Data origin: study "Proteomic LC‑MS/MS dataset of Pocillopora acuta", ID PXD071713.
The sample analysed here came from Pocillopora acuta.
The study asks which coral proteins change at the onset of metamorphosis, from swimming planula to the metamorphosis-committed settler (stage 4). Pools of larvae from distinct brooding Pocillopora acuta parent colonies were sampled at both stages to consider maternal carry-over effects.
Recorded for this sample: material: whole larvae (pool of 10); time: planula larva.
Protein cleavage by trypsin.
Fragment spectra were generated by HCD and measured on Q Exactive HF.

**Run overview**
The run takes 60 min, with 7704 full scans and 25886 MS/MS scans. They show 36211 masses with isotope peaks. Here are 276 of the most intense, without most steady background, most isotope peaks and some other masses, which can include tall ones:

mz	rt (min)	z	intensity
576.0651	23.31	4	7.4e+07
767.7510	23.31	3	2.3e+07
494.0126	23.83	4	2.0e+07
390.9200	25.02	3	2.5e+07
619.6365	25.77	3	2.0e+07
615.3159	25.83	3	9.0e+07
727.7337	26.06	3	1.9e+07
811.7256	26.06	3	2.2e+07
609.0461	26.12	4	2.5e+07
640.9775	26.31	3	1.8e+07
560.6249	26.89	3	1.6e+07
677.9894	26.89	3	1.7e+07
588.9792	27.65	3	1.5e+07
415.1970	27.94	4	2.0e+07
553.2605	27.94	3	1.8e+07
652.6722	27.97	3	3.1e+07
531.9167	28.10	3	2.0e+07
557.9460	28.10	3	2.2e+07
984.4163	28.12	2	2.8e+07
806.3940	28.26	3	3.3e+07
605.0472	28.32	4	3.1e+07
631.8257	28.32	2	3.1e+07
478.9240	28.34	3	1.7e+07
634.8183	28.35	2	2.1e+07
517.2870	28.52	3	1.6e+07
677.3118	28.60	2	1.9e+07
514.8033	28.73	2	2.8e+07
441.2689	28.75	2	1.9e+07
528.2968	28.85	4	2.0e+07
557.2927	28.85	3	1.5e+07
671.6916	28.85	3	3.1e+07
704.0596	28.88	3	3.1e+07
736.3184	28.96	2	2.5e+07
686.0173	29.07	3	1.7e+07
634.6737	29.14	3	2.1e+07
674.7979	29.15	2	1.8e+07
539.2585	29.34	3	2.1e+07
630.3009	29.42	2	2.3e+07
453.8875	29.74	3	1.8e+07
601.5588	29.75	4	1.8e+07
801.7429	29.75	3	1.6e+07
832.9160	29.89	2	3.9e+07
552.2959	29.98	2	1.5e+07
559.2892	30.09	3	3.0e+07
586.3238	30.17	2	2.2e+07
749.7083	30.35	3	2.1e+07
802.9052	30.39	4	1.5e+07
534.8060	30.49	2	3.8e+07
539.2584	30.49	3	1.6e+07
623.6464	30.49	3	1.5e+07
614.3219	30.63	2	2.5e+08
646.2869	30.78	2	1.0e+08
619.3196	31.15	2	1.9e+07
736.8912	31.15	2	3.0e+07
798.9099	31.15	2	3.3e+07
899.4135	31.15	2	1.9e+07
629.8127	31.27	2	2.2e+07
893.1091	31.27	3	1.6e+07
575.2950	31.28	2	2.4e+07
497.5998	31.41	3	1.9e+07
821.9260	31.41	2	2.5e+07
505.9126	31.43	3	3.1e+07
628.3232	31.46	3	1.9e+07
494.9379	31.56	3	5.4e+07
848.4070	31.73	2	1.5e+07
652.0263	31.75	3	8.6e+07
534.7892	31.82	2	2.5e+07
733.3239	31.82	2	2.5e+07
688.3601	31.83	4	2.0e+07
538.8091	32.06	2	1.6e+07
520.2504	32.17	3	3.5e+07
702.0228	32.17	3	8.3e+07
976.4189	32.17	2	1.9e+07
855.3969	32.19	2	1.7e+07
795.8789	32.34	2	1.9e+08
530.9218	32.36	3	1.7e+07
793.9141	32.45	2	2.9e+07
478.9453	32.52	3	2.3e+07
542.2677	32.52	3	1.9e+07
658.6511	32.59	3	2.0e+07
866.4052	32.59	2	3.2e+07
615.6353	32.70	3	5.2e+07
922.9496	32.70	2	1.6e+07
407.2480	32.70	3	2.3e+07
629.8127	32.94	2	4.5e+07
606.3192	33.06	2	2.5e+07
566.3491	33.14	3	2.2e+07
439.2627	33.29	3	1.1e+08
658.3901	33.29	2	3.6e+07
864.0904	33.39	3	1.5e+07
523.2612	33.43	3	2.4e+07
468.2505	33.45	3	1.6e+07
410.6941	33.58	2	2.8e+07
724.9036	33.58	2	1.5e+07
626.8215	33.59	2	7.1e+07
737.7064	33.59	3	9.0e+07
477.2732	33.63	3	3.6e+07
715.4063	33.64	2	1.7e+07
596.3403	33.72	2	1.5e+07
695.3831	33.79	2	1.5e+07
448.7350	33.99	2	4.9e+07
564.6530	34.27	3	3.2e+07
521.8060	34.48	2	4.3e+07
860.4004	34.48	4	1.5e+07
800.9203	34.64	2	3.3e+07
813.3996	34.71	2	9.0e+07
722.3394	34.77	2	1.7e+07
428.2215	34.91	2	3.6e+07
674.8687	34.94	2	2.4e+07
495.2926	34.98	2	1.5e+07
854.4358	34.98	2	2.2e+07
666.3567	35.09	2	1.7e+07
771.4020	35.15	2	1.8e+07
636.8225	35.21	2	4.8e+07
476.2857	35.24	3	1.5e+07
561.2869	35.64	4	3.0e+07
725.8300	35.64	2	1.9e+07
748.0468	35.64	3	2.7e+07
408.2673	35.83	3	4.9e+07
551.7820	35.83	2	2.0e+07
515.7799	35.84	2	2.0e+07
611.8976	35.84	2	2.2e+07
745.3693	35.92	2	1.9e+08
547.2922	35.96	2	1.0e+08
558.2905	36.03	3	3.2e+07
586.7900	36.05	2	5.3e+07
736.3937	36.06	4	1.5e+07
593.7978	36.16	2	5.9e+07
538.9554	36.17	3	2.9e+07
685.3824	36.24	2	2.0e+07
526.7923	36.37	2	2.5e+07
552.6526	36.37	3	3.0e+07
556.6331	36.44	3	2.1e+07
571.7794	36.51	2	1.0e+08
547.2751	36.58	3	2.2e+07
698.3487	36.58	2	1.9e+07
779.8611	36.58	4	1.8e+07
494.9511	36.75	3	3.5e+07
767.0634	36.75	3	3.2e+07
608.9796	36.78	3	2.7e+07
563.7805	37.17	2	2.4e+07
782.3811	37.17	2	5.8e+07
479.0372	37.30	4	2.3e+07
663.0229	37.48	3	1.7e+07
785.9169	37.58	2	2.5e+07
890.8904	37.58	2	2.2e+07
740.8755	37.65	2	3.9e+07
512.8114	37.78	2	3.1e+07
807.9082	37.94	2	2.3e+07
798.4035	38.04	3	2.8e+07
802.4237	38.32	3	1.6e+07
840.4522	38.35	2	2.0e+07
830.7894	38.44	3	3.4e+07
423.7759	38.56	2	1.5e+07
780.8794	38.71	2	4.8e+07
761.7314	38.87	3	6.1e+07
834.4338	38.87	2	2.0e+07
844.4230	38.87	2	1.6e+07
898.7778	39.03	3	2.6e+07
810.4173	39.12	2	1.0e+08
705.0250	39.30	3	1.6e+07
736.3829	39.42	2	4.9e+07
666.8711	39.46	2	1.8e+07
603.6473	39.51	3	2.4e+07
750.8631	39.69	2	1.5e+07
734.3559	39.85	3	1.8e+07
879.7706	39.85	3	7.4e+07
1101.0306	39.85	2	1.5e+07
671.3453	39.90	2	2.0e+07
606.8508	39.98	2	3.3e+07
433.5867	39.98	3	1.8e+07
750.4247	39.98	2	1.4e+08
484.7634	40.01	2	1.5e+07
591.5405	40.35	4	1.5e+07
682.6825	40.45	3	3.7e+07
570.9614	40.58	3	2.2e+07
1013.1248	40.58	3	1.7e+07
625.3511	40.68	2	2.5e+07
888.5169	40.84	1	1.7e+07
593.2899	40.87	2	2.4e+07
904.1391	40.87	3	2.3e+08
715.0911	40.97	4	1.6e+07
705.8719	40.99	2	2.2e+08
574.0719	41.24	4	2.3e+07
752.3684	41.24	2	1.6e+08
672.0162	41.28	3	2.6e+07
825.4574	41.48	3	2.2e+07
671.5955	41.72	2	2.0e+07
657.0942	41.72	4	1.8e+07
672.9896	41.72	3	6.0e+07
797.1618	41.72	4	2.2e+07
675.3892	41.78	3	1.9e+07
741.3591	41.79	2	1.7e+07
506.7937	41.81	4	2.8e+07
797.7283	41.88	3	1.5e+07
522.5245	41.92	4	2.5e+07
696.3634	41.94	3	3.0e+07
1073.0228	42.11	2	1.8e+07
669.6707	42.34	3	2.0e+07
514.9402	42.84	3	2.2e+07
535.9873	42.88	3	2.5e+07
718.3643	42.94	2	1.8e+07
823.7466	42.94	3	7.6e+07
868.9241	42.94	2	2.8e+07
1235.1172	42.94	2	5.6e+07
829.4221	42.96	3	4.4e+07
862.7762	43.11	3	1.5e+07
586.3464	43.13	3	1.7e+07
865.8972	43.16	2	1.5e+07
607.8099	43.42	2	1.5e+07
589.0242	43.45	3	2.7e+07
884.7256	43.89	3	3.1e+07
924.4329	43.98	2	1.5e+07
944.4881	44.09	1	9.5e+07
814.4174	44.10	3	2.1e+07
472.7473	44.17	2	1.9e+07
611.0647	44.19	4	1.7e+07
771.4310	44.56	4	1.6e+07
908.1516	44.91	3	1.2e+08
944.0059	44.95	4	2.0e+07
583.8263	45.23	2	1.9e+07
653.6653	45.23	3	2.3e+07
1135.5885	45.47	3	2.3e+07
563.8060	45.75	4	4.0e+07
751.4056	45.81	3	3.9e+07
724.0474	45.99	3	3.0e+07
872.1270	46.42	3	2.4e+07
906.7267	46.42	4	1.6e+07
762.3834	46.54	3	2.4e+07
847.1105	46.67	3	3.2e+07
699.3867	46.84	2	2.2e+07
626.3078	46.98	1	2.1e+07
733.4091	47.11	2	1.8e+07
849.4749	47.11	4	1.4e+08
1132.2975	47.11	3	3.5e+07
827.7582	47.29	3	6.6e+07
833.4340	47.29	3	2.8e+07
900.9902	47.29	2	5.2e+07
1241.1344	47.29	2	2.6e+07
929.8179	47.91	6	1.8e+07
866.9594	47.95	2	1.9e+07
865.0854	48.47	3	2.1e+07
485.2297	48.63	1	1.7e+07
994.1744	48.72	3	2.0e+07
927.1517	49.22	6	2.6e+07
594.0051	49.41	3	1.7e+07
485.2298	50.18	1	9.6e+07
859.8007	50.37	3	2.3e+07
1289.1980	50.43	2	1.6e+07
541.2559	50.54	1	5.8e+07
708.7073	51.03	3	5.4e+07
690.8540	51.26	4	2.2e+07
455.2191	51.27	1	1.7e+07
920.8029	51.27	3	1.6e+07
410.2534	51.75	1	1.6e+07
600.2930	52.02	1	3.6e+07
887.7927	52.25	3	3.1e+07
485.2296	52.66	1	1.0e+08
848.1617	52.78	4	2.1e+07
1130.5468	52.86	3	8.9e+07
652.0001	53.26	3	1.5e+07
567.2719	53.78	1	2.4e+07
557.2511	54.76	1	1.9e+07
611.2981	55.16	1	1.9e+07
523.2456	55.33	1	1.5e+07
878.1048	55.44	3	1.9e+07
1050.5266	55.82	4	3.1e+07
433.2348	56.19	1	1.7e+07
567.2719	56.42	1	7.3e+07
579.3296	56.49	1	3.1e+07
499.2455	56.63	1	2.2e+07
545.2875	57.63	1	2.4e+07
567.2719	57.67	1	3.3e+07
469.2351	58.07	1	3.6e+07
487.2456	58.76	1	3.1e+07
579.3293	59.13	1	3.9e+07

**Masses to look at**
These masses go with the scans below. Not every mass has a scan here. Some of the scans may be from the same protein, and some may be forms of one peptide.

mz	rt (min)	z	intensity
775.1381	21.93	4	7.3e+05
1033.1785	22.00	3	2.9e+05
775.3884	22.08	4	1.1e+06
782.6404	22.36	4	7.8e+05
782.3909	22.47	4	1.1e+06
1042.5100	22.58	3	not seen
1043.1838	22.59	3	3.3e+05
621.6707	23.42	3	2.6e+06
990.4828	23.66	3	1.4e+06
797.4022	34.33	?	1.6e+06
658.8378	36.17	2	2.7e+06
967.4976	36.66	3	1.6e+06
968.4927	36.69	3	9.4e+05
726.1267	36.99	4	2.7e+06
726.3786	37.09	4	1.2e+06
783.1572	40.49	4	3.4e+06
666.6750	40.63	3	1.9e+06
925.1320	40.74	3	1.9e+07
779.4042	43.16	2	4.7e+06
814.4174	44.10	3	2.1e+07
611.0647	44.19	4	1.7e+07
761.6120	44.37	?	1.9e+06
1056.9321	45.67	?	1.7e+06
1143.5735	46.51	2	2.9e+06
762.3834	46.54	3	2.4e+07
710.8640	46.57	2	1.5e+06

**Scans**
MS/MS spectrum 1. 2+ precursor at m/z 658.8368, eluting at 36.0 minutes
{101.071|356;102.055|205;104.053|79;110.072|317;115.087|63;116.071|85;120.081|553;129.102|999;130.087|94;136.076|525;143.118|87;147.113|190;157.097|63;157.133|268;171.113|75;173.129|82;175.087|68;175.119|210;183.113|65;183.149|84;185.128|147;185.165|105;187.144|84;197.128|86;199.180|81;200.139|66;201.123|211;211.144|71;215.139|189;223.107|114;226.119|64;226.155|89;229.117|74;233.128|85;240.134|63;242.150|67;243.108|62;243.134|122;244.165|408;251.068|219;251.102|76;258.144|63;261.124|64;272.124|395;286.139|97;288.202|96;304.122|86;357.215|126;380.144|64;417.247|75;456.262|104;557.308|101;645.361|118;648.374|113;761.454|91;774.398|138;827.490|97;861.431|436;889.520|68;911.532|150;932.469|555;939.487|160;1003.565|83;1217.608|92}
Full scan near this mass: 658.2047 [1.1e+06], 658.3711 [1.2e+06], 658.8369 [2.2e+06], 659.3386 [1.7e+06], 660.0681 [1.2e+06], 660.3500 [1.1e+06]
Peptide call: VGDIASELDELR [0.99]
From: Myosin motor domain-containing protein (pdam_00004233, A0A3M6UH47, Pocillopora damicornis)
Assigned peaks:
102.055,Imm-E
129.102,a2
157.097,b2
175.119,y1
272.124,b3
286.139,int(GDI)
288.202,y2
417.247,y3
645.361,y5
774.398,y6
861.431,y7
932.469,y8
1217.608,y11

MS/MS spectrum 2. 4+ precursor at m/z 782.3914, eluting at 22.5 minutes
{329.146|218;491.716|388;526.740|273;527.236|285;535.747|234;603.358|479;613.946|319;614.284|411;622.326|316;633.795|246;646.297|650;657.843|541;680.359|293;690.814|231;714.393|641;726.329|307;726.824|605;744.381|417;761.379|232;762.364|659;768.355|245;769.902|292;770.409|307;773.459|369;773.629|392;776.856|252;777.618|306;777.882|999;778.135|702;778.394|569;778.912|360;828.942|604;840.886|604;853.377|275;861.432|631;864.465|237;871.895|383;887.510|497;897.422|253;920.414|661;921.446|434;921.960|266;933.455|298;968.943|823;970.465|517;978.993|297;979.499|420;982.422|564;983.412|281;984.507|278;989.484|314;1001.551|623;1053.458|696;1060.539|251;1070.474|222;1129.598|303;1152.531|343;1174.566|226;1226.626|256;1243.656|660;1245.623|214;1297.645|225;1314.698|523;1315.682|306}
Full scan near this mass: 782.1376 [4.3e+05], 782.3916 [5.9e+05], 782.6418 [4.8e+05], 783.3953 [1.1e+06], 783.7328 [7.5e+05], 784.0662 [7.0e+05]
Peptide call: QAEQERQEAVDNATQLANQNNGLTQAKR with an M+1 precursor [0.85]
From: Myosin motor domain-containing protein (pdam_00004233, A0A3M6UH47, Pocillopora damicornis)
Assigned peaks:
329.146,b3
491.716,b8-NH3++
526.740,b9-H2O++
527.236,b9-NH3++
535.747,b9++
603.358,y5
622.326,y11++
633.795,b11-H2O++
657.843,y12++
690.814,b12-H2O++
714.393,y13++
726.329,b13-H2O++
726.824,b13-NH3++
769.902,y14-NH3++
770.409,y14-NH3++ M+1
773.459,y7
776.856,b14-H2O++
777.882,precursor-NH3++++
778.135,precursor-NH3++++ M+1
828.942,y15++
840.886,b15-H2O++
853.377,b7-NH3
864.465,y16++
887.510,y8
897.422,b16-H2O++
970.465,y18-NH3++
978.993,y18++
979.499,y18++ M+1
982.422,b8-NH3
984.507,y9-NH3
1001.551,y9
1053.458,b9-NH3
1070.474,b9
1129.598,y10
1152.531,b10-NH3
1226.626,y11-NH3
1243.656,y11
1297.645,y12-NH3
1314.698,y12

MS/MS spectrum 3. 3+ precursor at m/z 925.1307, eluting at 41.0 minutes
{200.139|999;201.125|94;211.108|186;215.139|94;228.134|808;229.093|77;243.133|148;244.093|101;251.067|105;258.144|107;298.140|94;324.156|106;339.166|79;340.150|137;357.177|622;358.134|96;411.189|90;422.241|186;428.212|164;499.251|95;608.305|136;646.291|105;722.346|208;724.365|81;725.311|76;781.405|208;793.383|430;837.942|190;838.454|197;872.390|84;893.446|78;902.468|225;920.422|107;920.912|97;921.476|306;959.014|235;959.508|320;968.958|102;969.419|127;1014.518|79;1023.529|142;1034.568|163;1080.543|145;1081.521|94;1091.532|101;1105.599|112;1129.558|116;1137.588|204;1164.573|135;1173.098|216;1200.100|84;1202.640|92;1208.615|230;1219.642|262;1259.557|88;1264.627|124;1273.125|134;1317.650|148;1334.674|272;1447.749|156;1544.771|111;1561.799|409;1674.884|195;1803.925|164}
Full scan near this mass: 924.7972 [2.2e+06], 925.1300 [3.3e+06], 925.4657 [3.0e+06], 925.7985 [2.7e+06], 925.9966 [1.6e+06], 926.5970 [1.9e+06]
Peptide call: NLEAANNELEINLDNALKANGEFQK with an M+1 precursor [0.99]
From: Myosin motor domain-containing protein (pdam_00004233, A0A3M6UH47, Pocillopora damicornis)
Assigned peaks:
200.139,a2
211.108,b2-NH3
215.139,int(LE-CO)
228.134,b2
229.093,int(NN)
243.133,int(LE)
244.093,int(NE)
258.144,y2-NH3
339.166,b3-H2O
340.150,b3-NH3
357.177,b3
358.134,int(NNE)
411.189,b4-NH3
422.241,y3
428.212,b4
499.251,b5
608.305,y5
722.346,y6
781.405,y14++
793.383,y7
837.942,y15++
893.446,y16-H2O++
902.468,y16++
921.476,y8
959.014,y17++
959.508,y17++ M+1
1014.518,y18-H2O++
1023.529,y18++
1034.568,y9
1080.543,y19++
1105.599,y10
1137.588,y20++
1164.573,y21-NH3++
1173.098,y21++
1200.100,y22-NH3++
1208.615,y22++
1219.642,y11
1264.627,y23-NH3++
1273.125,y23++
1317.650,y12-NH3
1334.674,y12
1447.749,y13
1544.771,y14-NH3
1561.799,y14
1674.884,y15
1803.925,y16

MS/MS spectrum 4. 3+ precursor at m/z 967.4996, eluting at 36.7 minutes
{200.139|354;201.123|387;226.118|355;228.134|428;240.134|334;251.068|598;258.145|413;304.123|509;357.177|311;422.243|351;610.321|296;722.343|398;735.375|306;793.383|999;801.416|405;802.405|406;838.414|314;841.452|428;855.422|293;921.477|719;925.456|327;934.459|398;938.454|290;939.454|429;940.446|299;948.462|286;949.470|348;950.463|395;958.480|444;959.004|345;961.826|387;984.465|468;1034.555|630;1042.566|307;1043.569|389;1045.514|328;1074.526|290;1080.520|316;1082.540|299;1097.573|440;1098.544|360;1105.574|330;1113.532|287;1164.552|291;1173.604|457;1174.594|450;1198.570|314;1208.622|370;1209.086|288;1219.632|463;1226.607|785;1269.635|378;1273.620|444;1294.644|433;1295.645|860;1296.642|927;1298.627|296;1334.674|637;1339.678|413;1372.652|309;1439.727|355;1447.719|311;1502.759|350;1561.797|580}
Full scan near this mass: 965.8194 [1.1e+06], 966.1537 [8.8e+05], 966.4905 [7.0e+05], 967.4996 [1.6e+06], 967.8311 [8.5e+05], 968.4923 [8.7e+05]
Peptide call: KNLEAANNELEINLDNALKANGEFQK [0.99]
From: Myosin motor domain-containing protein (pdam_00004233, A0A3M6UH47, Pocillopora damicornis)
Assigned peaks:
226.118,b2-NH3
258.145,y2-NH3
357.177,int(NLE)
422.243,y3
610.321,y11++
722.343,y6
793.383,y7
838.414,b8-NH3
855.422,b8
921.477,y8
925.456,b17-NH3++
959.004,y17++
961.826,precursor-NH3+++
984.465,b9
1034.555,y9
1080.520,b10-NH3
1097.573,b10
1208.622,y22++
1219.632,y11
1226.607,b11
1334.674,y12
1339.678,b12
1561.797,y14

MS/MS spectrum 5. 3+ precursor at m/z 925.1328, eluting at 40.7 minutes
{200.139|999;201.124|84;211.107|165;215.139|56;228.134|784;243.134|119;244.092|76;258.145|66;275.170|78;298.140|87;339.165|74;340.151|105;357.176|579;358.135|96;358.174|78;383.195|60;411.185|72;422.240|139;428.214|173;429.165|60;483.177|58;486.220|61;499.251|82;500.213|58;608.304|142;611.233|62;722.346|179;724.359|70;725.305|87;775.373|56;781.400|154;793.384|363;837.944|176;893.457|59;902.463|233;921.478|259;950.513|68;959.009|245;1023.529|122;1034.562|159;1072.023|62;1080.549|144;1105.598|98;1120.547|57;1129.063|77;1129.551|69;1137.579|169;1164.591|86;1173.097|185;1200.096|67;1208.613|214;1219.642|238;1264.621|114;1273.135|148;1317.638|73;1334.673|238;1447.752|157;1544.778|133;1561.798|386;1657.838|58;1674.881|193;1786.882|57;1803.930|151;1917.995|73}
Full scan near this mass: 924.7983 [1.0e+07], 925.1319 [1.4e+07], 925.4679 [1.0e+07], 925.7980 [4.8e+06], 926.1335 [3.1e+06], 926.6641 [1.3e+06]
Peptide call: NLEAANNELEINLDNALKANGEFQK with an M+1 precursor [0.99]
From: Myosin motor domain-containing protein (pdam_00004233, A0A3M6UH47, Pocillopora damicornis)
Assigned peaks:
200.139,a2
211.107,b2-NH3
215.139,int(LE-CO)
228.134,b2
243.134,int(LE)
244.092,int(NE)
258.145,y2-NH3
275.170,y2
339.165,b3-H2O
340.151,b3-NH3
357.176,b3
358.135,int(NNE)
411.185,b4-NH3
422.240,y3
428.214,b4
486.220,int(NELE)
499.251,b5
608.304,y5
722.346,y6
775.373,y7-H2O
781.400,y14++
793.384,y7
837.944,y15++
893.457,y16-H2O++
902.463,y16++
921.478,y8
959.009,y17++
1023.529,y18++
1034.562,y9
1080.549,y19++
1105.598,y10
1129.063,y20-NH3++
1137.579,y20++
1173.097,y21++
1200.096,y22-NH3++
1208.613,y22++
1219.642,y11
1264.621,y23-NH3++
1273.135,y23++
1317.638,y12-NH3
1334.673,y12
1447.752,y13
1544.778,y14-NH3
1561.798,y14
1674.881,y15
1786.882,y16-NH3
1803.930,y16

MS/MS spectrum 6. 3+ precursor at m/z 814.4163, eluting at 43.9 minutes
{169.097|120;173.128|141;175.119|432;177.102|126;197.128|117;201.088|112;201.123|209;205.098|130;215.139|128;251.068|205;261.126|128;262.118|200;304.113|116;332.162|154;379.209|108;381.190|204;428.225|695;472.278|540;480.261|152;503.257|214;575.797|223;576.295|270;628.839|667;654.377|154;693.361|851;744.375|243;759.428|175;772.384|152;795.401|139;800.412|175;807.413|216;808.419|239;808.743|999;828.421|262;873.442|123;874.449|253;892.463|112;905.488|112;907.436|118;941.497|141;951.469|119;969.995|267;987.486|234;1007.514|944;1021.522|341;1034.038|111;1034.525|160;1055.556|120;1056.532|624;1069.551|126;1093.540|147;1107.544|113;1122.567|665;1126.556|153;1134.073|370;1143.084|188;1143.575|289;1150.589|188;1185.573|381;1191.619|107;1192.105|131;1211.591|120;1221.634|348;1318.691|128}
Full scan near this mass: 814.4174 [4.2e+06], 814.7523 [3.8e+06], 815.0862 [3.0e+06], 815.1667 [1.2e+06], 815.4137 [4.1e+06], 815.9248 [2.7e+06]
Peptide call: RVGDIASELDELRNQLEQAER [0.99]
From: Myosin motor domain-containing protein (pdam_00004233, A0A3M6UH47, Pocillopora damicornis)
Assigned peaks:
175.119,y1
201.088,int(AE)
428.225,b4
503.257,y4
628.839,y10++
693.361,y11++
807.413,y13++
808.419,precursor-H2O+++
808.743,precursor-NH3+++
828.421,b8
873.442,y7
941.497,b9
969.995,b17++
987.486,y8
1007.514,y17++
1056.532,b10
1069.551,b19++
1093.540,y19++
1126.556,y9-NH3
1134.073,b20++
1143.575,y9
1185.573,b11

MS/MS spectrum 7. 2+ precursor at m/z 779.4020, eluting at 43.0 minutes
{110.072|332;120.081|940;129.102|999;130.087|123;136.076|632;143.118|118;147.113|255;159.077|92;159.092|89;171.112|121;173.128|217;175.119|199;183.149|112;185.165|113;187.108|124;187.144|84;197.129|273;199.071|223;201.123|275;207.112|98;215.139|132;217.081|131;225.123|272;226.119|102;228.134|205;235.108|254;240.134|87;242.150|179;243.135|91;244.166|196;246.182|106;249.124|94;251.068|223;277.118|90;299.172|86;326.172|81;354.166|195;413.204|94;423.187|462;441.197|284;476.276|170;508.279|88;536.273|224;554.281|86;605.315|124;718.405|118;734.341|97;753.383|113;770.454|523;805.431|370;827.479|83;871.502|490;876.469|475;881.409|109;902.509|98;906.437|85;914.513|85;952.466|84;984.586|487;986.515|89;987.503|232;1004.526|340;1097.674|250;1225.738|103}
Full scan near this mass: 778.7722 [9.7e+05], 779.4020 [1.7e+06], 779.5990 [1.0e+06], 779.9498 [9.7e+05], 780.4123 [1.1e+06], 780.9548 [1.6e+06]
Peptide call: (pyro)-QLESLQASLETEVK [0.99]
From: Myosin motor domain-containing protein (pdam_00004233, A0A3M6UH47, Pocillopora damicornis)
Assigned peaks:
129.102,y1-H2O
130.087,y1-NH3
147.113,y1
197.129,a2
207.112,b2-H2O
225.123,b2
246.182,y2
326.172,a3
354.166,b3
413.204,a4
423.187,b4-H2O
441.197,b4
476.276,y4
536.273,b5-H2O
554.281,b5
605.315,y5
718.405,y6
753.383,b7
805.431,y7
876.469,y8
986.515,y9-H2O
987.503,y9-NH3
1004.526,y9

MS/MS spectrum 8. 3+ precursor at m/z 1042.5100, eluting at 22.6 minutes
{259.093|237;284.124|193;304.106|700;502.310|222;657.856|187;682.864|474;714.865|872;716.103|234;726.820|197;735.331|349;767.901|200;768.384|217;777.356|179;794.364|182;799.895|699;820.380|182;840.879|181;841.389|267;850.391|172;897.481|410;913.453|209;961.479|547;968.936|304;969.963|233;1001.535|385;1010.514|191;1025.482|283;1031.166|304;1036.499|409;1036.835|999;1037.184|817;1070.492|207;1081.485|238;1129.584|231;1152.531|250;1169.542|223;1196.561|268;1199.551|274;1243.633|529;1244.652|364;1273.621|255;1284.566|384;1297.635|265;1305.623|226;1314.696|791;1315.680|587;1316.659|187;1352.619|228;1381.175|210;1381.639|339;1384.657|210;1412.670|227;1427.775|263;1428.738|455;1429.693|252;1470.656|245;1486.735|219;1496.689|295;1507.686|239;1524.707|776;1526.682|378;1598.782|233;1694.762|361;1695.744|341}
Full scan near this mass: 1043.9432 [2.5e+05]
Peptide call: QAEQERQEAVDNATQLANQNNGLTQAKR [0.90]
From: Myosin motor domain-containing protein (pdam_00004233, A0A3M6UH47, Pocillopora damicornis)
Assigned peaks:
502.310,y4
657.856,y12++
726.820,b13-NH3++
735.331,b13++
777.356,b14-NH3++
840.879,b15-H2O++
841.389,b15-NH3++
1001.535,y9
1036.499,precursor-H2O+++
1036.835,precursor-NH3+++
1070.492,b9
1152.531,b10-NH3
1169.542,b10
1196.561,b22-H2O++
1243.633,y11
1284.566,b11
1297.635,y12-NH3
1314.696,y12
1427.775,y13

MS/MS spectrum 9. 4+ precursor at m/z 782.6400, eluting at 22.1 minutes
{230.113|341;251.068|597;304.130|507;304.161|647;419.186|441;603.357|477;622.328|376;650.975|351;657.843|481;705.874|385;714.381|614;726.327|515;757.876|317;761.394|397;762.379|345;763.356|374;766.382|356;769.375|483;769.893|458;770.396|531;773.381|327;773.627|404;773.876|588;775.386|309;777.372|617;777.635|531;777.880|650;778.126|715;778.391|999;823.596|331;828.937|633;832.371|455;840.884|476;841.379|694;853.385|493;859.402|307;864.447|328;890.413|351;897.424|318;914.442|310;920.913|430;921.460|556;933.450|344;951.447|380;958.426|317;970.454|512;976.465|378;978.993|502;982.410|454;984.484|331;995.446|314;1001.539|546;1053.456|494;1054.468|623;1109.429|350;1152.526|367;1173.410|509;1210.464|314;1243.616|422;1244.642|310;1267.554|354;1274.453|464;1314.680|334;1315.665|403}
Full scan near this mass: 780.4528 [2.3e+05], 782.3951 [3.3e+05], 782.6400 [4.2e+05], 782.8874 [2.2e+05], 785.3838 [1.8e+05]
Peptide call: QAEQERQEAVDNATQLANQNNGLTQAKR with an M+2 precursor [0.80] / Q(deam)AEQERQEAVDNATQLANQNNGLTQAKR with an M+1 precursor [0.05]
A deamidated peptide is hard to tell from a heavier isotope of the unmodified one.
From: Myosin motor domain-containing protein (pdam_00004233, A0A3M6UH47, Pocillopora damicornis)
Assigned peaks, assuming the first:
230.113,int(TQ)
603.357,y5
622.328,y11++
657.843,y12++
705.874,y13-NH3++
714.381,y13++
726.327,b13-H2O++
769.893,y14-NH3++
770.396,y14-NH3++ M+1
777.635,precursor-H2O++++
777.880,precursor-NH3++++
778.126,precursor-NH3++++ M+1
828.937,y15++
840.884,b15-H2O++
841.379,b15-NH3++
853.385,b7-NH3
864.447,y16++
897.424,b16-H2O++
921.460,y17++
933.450,b17-NH3++
978.993,y18++
982.410,b8-NH3
984.484,b27+++
1001.539,y9
1053.456,b9-NH3
1054.468,b19-NH3++
1152.526,b10-NH3
1267.554,b11-NH3
1314.680,y12

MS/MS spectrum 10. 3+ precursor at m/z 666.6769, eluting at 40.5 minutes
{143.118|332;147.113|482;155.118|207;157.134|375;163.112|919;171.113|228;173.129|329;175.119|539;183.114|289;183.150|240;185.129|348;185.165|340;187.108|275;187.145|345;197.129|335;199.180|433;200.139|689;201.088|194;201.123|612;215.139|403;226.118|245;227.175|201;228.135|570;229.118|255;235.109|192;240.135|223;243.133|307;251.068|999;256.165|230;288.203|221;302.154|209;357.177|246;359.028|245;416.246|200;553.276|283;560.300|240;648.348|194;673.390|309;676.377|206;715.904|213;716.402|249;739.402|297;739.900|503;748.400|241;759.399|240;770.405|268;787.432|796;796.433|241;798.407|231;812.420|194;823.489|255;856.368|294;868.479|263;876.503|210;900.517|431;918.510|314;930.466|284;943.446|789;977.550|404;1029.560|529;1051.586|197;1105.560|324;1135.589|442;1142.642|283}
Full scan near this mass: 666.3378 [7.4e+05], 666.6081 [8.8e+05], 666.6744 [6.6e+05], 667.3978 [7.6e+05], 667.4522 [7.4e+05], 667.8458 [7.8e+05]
Peptide call: NLEAANNELEINLDNALK [0.99]
From: Myosin motor domain-containing protein (pdam_00004233, A0A3M6UH47, Pocillopora damicornis)
Assigned peaks:
147.113,y1
200.139,a2
228.135,b2
357.177,b3
560.300,y5
673.390,y6
770.405,y7-NH3
787.432,y7
812.420,y15-H2O++
900.517,y8
1029.560,y9
1142.642,y10

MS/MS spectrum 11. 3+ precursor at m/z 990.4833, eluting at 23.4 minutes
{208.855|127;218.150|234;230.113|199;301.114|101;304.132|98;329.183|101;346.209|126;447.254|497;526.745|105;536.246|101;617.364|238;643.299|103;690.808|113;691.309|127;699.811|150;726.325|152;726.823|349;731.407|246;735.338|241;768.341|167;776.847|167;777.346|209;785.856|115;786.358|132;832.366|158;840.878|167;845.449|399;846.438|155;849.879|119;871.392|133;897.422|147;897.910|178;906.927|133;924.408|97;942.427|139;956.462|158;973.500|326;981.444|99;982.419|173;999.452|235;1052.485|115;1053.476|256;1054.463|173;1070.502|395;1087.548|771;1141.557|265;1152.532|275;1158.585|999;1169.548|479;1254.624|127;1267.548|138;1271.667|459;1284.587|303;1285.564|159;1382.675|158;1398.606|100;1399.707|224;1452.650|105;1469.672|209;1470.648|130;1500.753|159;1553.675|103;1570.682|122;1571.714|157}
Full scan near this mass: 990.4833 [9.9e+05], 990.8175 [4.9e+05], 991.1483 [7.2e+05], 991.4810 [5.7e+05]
Against scan 8, the neutral mass is about 156.08 Da lighter. Shared peaks include that scan's b9, b10, b11 and b13++. Moved by the same mass: that scan's y9 to 845.449 (y8 here), y11 to 1087.548 (y10 here), y13 to 1271.667 (y12 here).
Peptide call: QAEQERQEAVDNATQLANQNNGLTQAK [0.99]
From: Myosin motor domain-containing protein (pdam_00004233, A0A3M6UH47, Pocillopora damicornis)
Assigned peaks:
218.150,y2
230.113,int(TQ)
301.114,int(DNA)
329.183,y3-NH3
346.209,y3
447.254,y4
526.745,b9-H2O++
617.364,y6
690.808,b12-H2O++
691.309,b12-NH3++
699.811,b12++
726.325,b13-H2O++
726.823,b13-NH3++
731.407,y7
735.338,b13++
776.847,b14-H2O++
777.346,b14-NH3++
785.856,b14++
786.358,b14++ M+1
840.878,b15-H2O++
845.449,y8
849.879,b15++
897.422,b16-H2O++
897.910,b16-NH3++
956.462,y9-NH3
973.500,y9
981.444,b8-H2O
982.419,b8-NH3
999.452,b8
1052.485,b9-H2O
1053.476,b9-NH3
1070.502,b9
1087.548,y10
1141.557,y11-NH3
1152.532,b10-NH3
1158.585,y11
1169.548,b10
1254.624,y12-NH3
1267.548,b11-NH3
1271.667,y12
1284.587,b11
1382.675,y13-NH3
1398.606,b12
1399.707,y13
1452.650,b13-NH3
1469.672,b13
1500.753,y14
1553.675,b14-NH3
1570.682,b14

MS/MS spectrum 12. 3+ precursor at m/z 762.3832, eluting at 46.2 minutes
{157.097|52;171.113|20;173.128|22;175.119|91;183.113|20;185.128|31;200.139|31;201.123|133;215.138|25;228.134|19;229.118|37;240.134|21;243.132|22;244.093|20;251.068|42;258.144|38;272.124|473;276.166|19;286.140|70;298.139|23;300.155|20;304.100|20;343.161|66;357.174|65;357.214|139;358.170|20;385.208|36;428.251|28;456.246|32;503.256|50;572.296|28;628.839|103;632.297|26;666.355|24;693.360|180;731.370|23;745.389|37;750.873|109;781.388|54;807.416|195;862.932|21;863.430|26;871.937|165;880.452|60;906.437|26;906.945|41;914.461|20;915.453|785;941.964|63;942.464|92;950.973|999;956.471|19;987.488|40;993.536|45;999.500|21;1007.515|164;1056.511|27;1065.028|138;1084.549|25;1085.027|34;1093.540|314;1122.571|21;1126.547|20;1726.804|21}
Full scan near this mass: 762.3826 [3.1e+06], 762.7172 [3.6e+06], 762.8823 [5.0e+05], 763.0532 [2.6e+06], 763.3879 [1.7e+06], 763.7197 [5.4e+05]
Relative to scan 6, this peptide measures about 156.10 Da lighter. Shared peaks include scan 6's y1, y4, y8, y10++, y11++, y13++, y17++ and y19++. Shifted by that mass: that scan's b4 to 272.124 (b3 here).
Peptide call: VGDIASELDELRNQLEQAER [0.99]
From: Myosin motor domain-containing protein (pdam_00004233, A0A3M6UH47, Pocillopora damicornis)
Assigned peaks:
157.097,b2
175.119,y1
185.128,int(IA)
201.123,int(DI-CO)
215.138,int(EL-CO)
229.118,int(DI)
243.132,int(EL)
272.124,b3
286.140,int(GDI)
300.155,int(DIA)
357.174,int(GDIA)
357.214,a4
358.170,y3-NH3
385.208,b4
428.251,a5
456.246,b5
503.256,y4
572.296,y9++
628.839,y10++
632.297,y5
693.360,y11++
745.389,y6
750.873,y12++
807.416,y13++
862.932,y14-H2O++
863.430,y14-NH3++
871.937,y14++
906.945,y15-NH3++
915.453,y15++
941.964,y16-H2O++
942.464,y16-NH3++
950.973,y16++
987.488,y8
1007.515,y17++
1056.511,y18-NH3++
1065.028,y18++
1085.027,y19-NH3++
1093.540,y19++

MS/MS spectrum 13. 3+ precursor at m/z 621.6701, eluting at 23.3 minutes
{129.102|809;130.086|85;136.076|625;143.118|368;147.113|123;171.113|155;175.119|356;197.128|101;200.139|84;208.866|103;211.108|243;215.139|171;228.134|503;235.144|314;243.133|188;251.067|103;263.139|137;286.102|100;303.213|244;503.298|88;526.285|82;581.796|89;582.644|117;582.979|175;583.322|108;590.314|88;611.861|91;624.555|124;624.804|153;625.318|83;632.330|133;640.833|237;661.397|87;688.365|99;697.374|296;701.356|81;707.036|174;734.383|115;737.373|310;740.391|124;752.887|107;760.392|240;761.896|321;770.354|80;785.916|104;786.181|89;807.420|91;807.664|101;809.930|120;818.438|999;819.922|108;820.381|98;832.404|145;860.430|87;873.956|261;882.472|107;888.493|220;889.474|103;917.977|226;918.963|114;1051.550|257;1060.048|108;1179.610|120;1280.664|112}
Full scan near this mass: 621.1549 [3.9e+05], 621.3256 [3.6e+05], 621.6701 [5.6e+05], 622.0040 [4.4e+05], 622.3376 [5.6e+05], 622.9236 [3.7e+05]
Peptide call: VQLELTQYKQEAEKR [0.99]
From: Myosin motor domain-containing protein (pdam_00004233, A0A3M6UH47, Pocillopora damicornis)
Assigned peaks:
136.076,Imm-Y
175.119,y1
197.128,int(LT-H2O)
200.139,a2
211.108,b2-NH3
215.139,int(LT)
228.134,b2
243.133,int(LE)
303.213,y2
503.298,y4
526.285,y8++
581.796,y9-NH3++
590.314,y9++
632.330,y5
640.833,y10++
688.365,y11-H2O++
697.374,y11++
752.887,y12-H2O++
760.392,y6
761.896,y12++
809.930,y13-NH3++
818.438,y13++
873.956,y14-NH3++
882.472,y14++
888.493,y7
1051.550,y8
1179.610,y9
1280.664,y10

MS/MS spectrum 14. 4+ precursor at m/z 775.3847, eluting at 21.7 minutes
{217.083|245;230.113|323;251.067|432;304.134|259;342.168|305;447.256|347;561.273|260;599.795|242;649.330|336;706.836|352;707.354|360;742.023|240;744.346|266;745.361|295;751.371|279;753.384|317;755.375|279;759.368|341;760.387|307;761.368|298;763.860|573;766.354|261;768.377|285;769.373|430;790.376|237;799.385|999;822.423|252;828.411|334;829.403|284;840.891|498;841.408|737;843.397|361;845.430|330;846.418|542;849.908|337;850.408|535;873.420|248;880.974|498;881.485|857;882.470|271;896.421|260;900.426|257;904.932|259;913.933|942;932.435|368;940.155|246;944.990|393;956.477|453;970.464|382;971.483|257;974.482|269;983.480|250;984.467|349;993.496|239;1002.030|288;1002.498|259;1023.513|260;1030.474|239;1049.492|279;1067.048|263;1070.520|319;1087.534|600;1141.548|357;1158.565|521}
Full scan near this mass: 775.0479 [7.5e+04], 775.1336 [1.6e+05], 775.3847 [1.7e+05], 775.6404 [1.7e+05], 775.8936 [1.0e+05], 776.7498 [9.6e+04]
Peptide call: KQAEQERQEAVDNATQLANQNNGLTQAK with an M+1 precursor [0.75] / KQAEQERQEAVDNATQLANQNN(deam)GLTQAK [0.10]
From: Myosin motor domain-containing protein (pdam_00004233, A0A3M6UH47, Pocillopora damicornis)
Assigned peaks, assuming the first:
447.256,y4
599.795,b10++
649.330,b11++
706.836,b12++
763.860,b13++
790.376,b14-H2O++
799.385,b14++
828.411,y8-NH3
840.891,b15-H2O++
841.408,b15-NH3++
849.908,b15++
850.408,b15++ M+1
904.932,b16-H2O++
913.933,b16++
956.477,y9-NH3
970.464,b17++
984.467,b27+++
1070.520,y10-NH3
1087.534,y10
1141.548,y11-NH3
1158.565,y11

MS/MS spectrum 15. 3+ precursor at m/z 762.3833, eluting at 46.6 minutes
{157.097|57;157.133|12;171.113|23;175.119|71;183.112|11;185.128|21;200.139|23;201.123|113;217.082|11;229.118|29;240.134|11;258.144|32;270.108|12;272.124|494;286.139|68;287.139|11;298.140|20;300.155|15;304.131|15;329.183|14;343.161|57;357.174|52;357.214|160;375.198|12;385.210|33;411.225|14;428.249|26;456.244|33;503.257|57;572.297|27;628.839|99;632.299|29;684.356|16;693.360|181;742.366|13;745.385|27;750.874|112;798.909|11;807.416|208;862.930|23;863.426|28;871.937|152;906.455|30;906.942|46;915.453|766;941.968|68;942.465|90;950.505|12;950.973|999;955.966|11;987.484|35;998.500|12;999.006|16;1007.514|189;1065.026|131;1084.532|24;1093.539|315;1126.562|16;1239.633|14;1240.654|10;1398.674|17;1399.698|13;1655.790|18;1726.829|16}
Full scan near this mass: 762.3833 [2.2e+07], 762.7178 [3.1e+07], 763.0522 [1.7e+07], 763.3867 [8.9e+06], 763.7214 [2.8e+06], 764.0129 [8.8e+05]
The same precursor as scan 12 and at about the same time. Shared peaks include that scan's y12++, y13++, y14++, y15++, y16++, y17++, y18++ and y19++.
Peptide call: VGDIASELDELRNQLEQAER [0.99]
From: Myosin motor domain-containing protein (pdam_00004233, A0A3M6UH47, Pocillopora damicornis)
Assigned peaks:
157.097,b2
157.133,int(IA-CO)
175.119,y1
185.128,int(IA)
201.123,int(DI-CO)
217.082,int(SE)
229.118,int(DI)
272.124,b3
286.139,int(GDI)
300.155,int(DIA)
357.174,int(GDIA)
357.214,a4
375.198,y3
385.210,b4
428.249,a5
456.244,b5
503.257,y4
572.297,y9++
628.839,y10++
632.299,y5
684.356,y11-H2O++
693.360,y11++
742.366,y12-NH3++
745.385,y6
750.874,y12++
798.909,y13-NH3++
807.416,y13++
862.930,y14-H2O++
863.426,y14-NH3++
871.937,y14++
906.455,y15-H2O++
906.942,y15-NH3++
915.453,y15++
941.968,y16-H2O++
942.465,y16-NH3++
950.973,y16++
987.484,y8
998.500,y17-H2O++
999.006,y17-NH3++
1007.514,y17++
1065.026,y18++
1084.532,y19-H2O++
1093.539,y19++
1126.562,y9-NH3
1239.633,y10-NH3

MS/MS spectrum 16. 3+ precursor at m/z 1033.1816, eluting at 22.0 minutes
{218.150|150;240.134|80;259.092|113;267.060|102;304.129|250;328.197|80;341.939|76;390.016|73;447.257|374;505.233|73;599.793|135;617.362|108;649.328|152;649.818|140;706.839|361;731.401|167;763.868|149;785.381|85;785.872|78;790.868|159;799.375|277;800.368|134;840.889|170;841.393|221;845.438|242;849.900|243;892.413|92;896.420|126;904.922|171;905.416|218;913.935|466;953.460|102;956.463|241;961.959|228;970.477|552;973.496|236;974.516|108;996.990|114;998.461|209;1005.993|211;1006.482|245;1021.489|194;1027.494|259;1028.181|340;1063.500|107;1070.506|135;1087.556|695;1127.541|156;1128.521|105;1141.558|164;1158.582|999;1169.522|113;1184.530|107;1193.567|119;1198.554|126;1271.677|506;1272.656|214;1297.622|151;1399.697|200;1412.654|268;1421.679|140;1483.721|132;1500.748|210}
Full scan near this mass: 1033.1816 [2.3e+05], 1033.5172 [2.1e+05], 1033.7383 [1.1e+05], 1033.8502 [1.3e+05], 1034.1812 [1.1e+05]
Against scan 11, this peptide measures about 128.09 Da heavier. The peaks in common include that scan's y6, y7, y8, y9, y10, y11, y12 and y14. Moved by the same mass, divided by the ion's charge: scan 11's b8 to 1127.541 (b9 here), b11 to 1412.654 (b12 here), b12++ to 763.868 (b13++ here), b13++ to 799.375 (b14++ here), b14++ to 849.900 (b15++ here).
Peptide call: KQAEQERQEAVDNATQLANQNNGLTQAK [0.99]
From: Myosin motor domain-containing protein (pdam_00004233, A0A3M6UH47, Pocillopora damicornis)
Assigned peaks:
218.150,y2
240.134,b2-NH3
328.197,b3
447.257,y4
599.793,b10++
617.362,y6
649.328,b11++
706.839,b12++
731.401,y7
763.868,b13++
790.868,b14-NH3++
799.375,b14++
840.889,b15-H2O++
841.393,b15-NH3++
845.438,y8
849.900,b15++
904.922,b16-H2O++
905.416,b16-NH3++
913.935,b16++
956.463,y9-NH3
961.959,b17-NH3++
970.477,b17++
973.496,y9
996.990,b18-H2O++
1005.993,b18++
1027.494,precursor-NH3+++
1070.506,y10-NH3
1087.556,y10
1127.541,b9
1141.558,y11-NH3
1158.582,y11
1271.677,y12
1412.654,b12
1483.721,y14-NH3
1500.748,y14

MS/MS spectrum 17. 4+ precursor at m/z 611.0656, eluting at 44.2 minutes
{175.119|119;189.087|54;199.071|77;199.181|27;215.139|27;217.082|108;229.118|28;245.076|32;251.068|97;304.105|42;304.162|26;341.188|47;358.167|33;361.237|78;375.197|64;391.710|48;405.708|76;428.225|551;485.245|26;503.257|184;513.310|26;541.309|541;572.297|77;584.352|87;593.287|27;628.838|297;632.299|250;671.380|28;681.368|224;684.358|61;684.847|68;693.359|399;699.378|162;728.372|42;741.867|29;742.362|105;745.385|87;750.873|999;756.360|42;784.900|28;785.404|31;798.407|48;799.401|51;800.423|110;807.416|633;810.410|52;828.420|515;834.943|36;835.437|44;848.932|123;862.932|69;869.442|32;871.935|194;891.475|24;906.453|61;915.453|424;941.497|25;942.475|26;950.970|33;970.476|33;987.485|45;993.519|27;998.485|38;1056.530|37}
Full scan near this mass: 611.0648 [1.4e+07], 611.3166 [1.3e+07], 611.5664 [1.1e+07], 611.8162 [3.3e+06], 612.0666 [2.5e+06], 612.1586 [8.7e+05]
The same neutral mass as scan 6, in a different charge state and at about the same time. The peaks in common include scan 6's b9, b10, y1, y4, y8, y10++, y11++ and y13++.
Peptide call: RVGDIASELDELRNQLEQAER [0.99]
From: Myosin motor domain-containing protein (pdam_00004233, A0A3M6UH47, Pocillopora damicornis)
Assigned peaks:
175.119,y1
189.087,int(SE-CO)
199.071,int(SE-H2O)
217.082,int(SE)
229.118,int(DI)
245.076,int(DE)
304.162,y2
341.188,b7-H2O++
375.197,y3
405.708,b8-H2O++
428.225,b4
485.245,y4-H2O
503.257,y4
541.309,b5
572.297,y9++
593.287,b11++
628.838,y10++
632.299,y5
671.380,a7
681.368,b7-H2O
684.358,y11-H2O++
684.847,y11-NH3++
693.359,y11++
699.378,b7
741.867,y12-H2O++
742.362,y12-NH3++
745.385,y6
750.873,y12++
784.900,b14++
785.404,b14++ M+1
798.407,y13-H2O++
800.423,a8
807.416,y13++
810.410,b8-H2O
828.420,b8
848.932,b15++
862.932,y14-H2O++
871.935,y14++
906.453,y15-H2O++
915.453,y15++
941.497,b9
950.970,y16++
987.485,y8
1056.530,b10

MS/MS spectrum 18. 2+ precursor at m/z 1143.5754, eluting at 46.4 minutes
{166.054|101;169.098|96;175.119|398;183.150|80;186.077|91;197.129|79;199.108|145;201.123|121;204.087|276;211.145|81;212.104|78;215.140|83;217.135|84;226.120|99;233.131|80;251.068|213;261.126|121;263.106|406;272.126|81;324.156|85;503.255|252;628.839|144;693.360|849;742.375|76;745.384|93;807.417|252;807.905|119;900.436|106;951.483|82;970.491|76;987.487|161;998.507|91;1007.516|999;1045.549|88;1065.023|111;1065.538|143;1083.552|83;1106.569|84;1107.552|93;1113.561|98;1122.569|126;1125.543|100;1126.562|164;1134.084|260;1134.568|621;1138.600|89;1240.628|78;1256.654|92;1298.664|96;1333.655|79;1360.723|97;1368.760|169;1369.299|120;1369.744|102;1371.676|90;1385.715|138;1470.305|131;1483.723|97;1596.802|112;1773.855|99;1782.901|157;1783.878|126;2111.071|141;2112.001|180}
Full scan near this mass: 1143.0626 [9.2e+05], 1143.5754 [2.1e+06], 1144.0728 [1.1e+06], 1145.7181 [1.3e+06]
Peptide call: VGDIASELDELRNQLEQAER with an M+1 precursor [0.90]
From: Myosin motor domain-containing protein (pdam_00004233, A0A3M6UH47, Pocillopora damicornis)
Assigned peaks:
175.119,y1
272.126,b3
503.255,y4
628.839,y10++
693.360,y11++
745.384,y6
807.417,y13++
900.436,b9
987.487,y8
998.507,y17-H2O++
1007.516,y17++
1065.023,y18++
1126.562,y9-NH3
1134.568,precursor-NH3++
1298.664,b12
1385.715,y11
1483.723,y12-NH3
1596.802,y13-NH3
1782.901,b16
2112.001,y18-NH3

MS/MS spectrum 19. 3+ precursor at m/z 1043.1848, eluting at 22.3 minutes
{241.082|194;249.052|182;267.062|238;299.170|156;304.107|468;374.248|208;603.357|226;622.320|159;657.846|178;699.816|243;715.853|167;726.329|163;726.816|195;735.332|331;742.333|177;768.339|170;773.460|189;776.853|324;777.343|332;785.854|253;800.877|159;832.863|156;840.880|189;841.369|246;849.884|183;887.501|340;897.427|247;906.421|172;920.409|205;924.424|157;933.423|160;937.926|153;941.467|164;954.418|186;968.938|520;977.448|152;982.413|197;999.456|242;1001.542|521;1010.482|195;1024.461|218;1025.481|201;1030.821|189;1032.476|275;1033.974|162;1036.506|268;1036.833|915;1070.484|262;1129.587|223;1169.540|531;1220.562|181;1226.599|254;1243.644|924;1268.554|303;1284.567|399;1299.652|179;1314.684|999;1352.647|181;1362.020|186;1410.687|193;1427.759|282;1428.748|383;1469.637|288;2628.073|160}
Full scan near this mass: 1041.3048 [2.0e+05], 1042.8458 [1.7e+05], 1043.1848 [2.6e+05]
Peptide call: QAEQERQEAVDNATQLANQNNGLTQAKR with an M+2 precursor [0.99]
From: Myosin motor domain-containing protein (pdam_00004233, A0A3M6UH47, Pocillopora damicornis)
Assigned peaks:
299.170,int(LAN)
374.248,y3
603.357,y5
622.320,y11++
657.846,y12++
699.816,b12++
726.329,b13-H2O++
726.816,b13-NH3++
735.332,b13++
742.333,b6
773.460,y7
776.853,b14-H2O++
777.343,b14-NH3++
785.854,b14++
840.880,b15-H2O++
841.369,b15-NH3++
849.884,b15++
887.501,y8
897.427,b16-H2O++
906.421,b16++
933.423,b17-NH3++
982.413,b8-NH3
999.456,b8
1001.542,y9
1036.506,precursor-H2O+++
1036.833,precursor-NH3+++
1070.484,b9
1129.587,y10
1169.540,b10
1226.599,y11-NH3
1243.644,y11
1284.567,b11
1314.684,y12
1427.759,y13
1469.637,b13

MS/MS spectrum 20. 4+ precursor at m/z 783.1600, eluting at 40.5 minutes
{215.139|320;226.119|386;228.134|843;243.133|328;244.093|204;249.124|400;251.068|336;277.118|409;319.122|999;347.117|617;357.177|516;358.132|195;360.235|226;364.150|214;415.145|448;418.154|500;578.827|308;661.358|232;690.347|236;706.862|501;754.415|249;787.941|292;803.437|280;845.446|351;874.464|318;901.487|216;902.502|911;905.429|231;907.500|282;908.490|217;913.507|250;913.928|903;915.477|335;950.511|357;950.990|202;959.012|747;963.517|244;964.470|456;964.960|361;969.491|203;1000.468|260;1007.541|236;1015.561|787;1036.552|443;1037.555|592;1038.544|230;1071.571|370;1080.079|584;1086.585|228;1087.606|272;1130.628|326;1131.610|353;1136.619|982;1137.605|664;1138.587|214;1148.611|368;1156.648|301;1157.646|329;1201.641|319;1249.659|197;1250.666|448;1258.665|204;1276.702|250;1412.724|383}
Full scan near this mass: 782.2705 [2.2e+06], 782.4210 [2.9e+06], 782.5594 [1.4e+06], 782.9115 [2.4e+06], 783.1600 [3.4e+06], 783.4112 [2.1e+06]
Peptide call: NLEAANNELEINLDNALKANGEFQKNLK with an M+2 precursor [0.80]
From: Myosin motor domain-containing protein (pdam_00004233, A0A3M6UH47, Pocillopora damicornis), if the peptide is right
Assigned peaks:
228.134,b2
357.177,b3
787.941,y14++
845.446,y15++
950.511,y17-NH3++
959.012,y17++
963.517,y8
1015.561,y18++
1071.571,y19-NH3++
1080.079,y19++
1136.619,y20++
1148.611,y10
1249.659,y22-NH3++
1276.702,y11

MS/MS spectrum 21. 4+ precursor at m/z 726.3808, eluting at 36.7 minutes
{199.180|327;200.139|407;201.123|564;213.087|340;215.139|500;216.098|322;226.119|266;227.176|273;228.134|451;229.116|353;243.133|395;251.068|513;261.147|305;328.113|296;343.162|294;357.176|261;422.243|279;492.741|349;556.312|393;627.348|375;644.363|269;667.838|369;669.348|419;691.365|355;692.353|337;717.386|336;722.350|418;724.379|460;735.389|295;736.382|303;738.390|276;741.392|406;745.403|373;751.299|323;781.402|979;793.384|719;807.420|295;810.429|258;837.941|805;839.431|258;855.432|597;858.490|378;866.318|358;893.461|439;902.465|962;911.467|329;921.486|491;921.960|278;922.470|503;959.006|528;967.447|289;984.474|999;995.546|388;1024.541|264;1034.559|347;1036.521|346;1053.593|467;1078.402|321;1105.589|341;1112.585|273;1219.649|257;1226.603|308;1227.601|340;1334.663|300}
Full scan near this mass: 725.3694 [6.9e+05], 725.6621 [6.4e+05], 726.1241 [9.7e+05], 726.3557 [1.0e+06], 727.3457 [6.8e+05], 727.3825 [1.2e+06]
Peptide call: KNLEAANNELEINLDNALKANGEFQK with an M+2 precursor [0.99]
From: Myosin motor domain-containing protein (pdam_00004233, A0A3M6UH47, Pocillopora damicornis)
Assigned peaks:
200.139,int(KA)
201.123,int(LD-CO)
215.139,int(LE-CO)
226.119,b2-NH3
228.134,int(NL)
229.116,int(LD)
243.133,int(LE)
343.162,int(NLD)
357.176,int(NLE)
422.243,y3
492.741,b9++
556.312,b5
627.348,b6
667.838,y12++
722.350,y6
724.379,y13++
741.392,b7
781.402,y14++
793.384,y7
837.941,y15++
855.432,b8
893.461,y16-H2O++
902.465,y16++
921.486,y8
959.006,y17++
967.447,b9-NH3
984.474,b9
1034.559,y9
1105.589,y10
1219.649,y11
1226.603,b11
1227.601,b11 M+1
1334.663,y12

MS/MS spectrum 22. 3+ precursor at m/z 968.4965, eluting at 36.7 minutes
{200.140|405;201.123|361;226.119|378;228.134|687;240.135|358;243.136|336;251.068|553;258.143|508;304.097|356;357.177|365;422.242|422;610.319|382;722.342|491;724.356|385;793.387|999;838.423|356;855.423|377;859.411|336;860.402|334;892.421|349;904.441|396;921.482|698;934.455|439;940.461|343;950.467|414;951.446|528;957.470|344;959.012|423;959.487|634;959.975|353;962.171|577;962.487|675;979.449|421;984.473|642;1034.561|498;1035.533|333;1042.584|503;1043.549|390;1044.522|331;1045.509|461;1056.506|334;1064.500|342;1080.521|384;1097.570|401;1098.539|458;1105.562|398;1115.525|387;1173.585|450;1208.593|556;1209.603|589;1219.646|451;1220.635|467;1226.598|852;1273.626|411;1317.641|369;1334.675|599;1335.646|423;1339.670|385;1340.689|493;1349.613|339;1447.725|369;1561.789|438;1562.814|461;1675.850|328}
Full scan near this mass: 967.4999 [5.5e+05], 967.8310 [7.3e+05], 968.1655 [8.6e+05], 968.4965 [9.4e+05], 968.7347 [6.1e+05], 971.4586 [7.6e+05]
Peptide call: KNLEAANNELEIN(deam)LDNALKANGEFQK with an M+2 precursor [0.45] / KNLEAANNELEINLDN(deam)ALKANGEFQK with an M+2 precursor [0.30] / KNLEAANNELEINLDNALKANGEFQK with an M+3 precursor [0.10]
A deamidated peptide is hard to tell from a heavier isotope of the unmodified one.
From: Myosin motor domain-containing protein (pdam_00004233, A0A3M6UH47, Pocillopora damicornis)
Assigned peaks, assuming the first:
200.140,int(KA)
226.119,b2-NH3
228.134,int(NL)
243.136,b4++
258.143,y2-NH3
357.177,int(NLE)
422.242,y3
610.319,y11++
722.342,y6
724.356,b7-NH3
793.387,y7
838.423,y15++
855.423,b8
904.441,y8-NH3
921.482,y8
934.455,b17++
959.487,y17++
984.473,b9
1034.561,y9
1080.521,b10-NH3
1097.570,b10
1173.585,y21++
1208.593,b11-H2O
1209.603,b11-H2O M+1
1219.646,y11
1226.598,b11
1273.626,y23++
1317.641,y12-NH3
1334.675,y12
1339.670,b12
1675.850,y15

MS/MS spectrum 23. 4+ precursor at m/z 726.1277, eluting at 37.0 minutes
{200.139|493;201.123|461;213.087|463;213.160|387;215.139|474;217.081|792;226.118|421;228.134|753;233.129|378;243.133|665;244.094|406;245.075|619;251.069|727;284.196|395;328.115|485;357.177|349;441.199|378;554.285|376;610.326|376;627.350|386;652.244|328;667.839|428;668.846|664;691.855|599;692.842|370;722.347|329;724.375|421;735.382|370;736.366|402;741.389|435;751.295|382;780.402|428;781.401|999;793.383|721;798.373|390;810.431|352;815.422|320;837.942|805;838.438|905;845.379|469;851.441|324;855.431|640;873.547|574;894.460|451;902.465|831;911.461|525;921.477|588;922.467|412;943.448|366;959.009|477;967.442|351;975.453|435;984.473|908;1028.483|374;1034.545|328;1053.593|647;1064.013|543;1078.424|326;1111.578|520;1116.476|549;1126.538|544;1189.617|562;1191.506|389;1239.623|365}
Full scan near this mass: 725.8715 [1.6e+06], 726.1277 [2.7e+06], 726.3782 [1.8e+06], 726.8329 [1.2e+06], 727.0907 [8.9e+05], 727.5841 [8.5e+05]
Peptide call: KNLEAANNELEINLDNALKANGEFQK with an M+1 precursor [0.99]
From: Myosin motor domain-containing protein (pdam_00004233, A0A3M6UH47, Pocillopora damicornis)
Assigned peaks:
226.118,b2-NH3
357.177,int(NLE)
610.326,y11++
627.350,b6
667.839,y12++
722.347,y6
724.375,y13++
741.389,b7
781.401,y14++
793.383,y7
837.942,y15++
838.438,y15++ M+1
855.431,b8
902.465,y16++
921.477,y8
959.009,y17++
967.442,b9-NH3
984.473,b9

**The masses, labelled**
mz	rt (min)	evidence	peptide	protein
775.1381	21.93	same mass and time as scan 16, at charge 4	KQAEQERQEAVDNATQLANQNNGLTQAK	Myosin motor domain-containing protein (A0A3M6UH47)
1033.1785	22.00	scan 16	KQAEQERQEAVDNATQLANQNNGLTQAK	Myosin motor domain-containing protein (A0A3M6UH47)
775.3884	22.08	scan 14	KQAEQERQEAVDNATQLANQNNGLTQAK with an M+1 precursor (modification uncertain)	Myosin motor domain-containing protein (A0A3M6UH47)
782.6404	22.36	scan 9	QAEQERQEAVDNATQLANQNNGLTQAKR with an M+2 precursor (uncertain)	Myosin motor domain-containing protein (A0A3M6UH47)
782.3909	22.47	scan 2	QAEQERQEAVDNATQLANQNNGLTQAKR with an M+1 precursor	Myosin motor domain-containing protein (A0A3M6UH47)
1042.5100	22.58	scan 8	QAEQERQEAVDNATQLANQNNGLTQAKR	Myosin motor domain-containing protein (A0A3M6UH47)
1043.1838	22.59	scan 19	QAEQERQEAVDNATQLANQNNGLTQAKR with an M+2 precursor	Myosin motor domain-containing protein (A0A3M6UH47)
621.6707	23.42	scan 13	VQLELTQYKQEAEKR	Myosin motor domain-containing protein (A0A3M6UH47)
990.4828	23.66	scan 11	QAEQERQEAVDNATQLANQNNGLTQAK	Myosin motor domain-containing protein (A0A3M6UH47)
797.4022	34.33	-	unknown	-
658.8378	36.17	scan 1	VGDIASELDELR	Myosin motor domain-containing protein (A0A3M6UH47)
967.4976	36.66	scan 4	KNLEAANNELEINLDNALKANGEFQK	Myosin motor domain-containing protein (A0A3M6UH47)
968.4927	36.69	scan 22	KNLEAANNELEIN(deam)LDNALKANGEFQK with an M+2 precursor (uncertain)	Myosin motor domain-containing protein (A0A3M6UH47)
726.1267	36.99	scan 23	KNLEAANNELEINLDNALKANGEFQK with an M+1 precursor	Myosin motor domain-containing protein (A0A3M6UH47)
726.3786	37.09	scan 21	KNLEAANNELEINLDNALKANGEFQK with an M+2 precursor	Myosin motor domain-containing protein (A0A3M6UH47)
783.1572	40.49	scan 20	NLEAANNELEINLDNALKANGEFQKNLK with an M+2 precursor (uncertain)	Myosin motor domain-containing protein (A0A3M6UH47), if the peptide is right
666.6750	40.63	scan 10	NLEAANNELEINLDNALK	Myosin motor domain-containing protein (A0A3M6UH47)
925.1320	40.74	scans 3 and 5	NLEAANNELEINLDNALKANGEFQK with an M+1 precursor	Myosin motor domain-containing protein (A0A3M6UH47)
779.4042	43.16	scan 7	(pyro)-QLESLQASLETEVK	Myosin motor domain-containing protein (A0A3M6UH47)
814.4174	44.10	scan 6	RVGDIASELDELRNQLEQAER	Myosin motor domain-containing protein (A0A3M6UH47)
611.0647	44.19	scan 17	RVGDIASELDELRNQLEQAER	Myosin motor domain-containing protein (A0A3M6UH47)
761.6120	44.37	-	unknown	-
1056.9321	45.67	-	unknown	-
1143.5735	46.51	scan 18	VGDIASELDELRNQLEQAER with an M+1 precursor	Myosin motor domain-containing protein (A0A3M6UH47)
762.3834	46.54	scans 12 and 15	VGDIASELDELRNQLEQAER	Myosin motor domain-containing protein (A0A3M6UH47)
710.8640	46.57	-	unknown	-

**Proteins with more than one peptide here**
- Scans 1, 2, 3, 4, 5, 6, 7, 8, 9, 10, 11, 12, 13, 14, 15, 16, 17, 18, 19, 21, 22 and 23: 11 peptides of Myosin motor domain-containing protein (pdam_00004233, A0A3M6UH47, Pocillopora damicornis). These scans cover residues 1547-1561, 1579-1592, 1602-1627, 1663-1683 and 1686-1714 of its 1980 residues. Scan 20 may belong here too.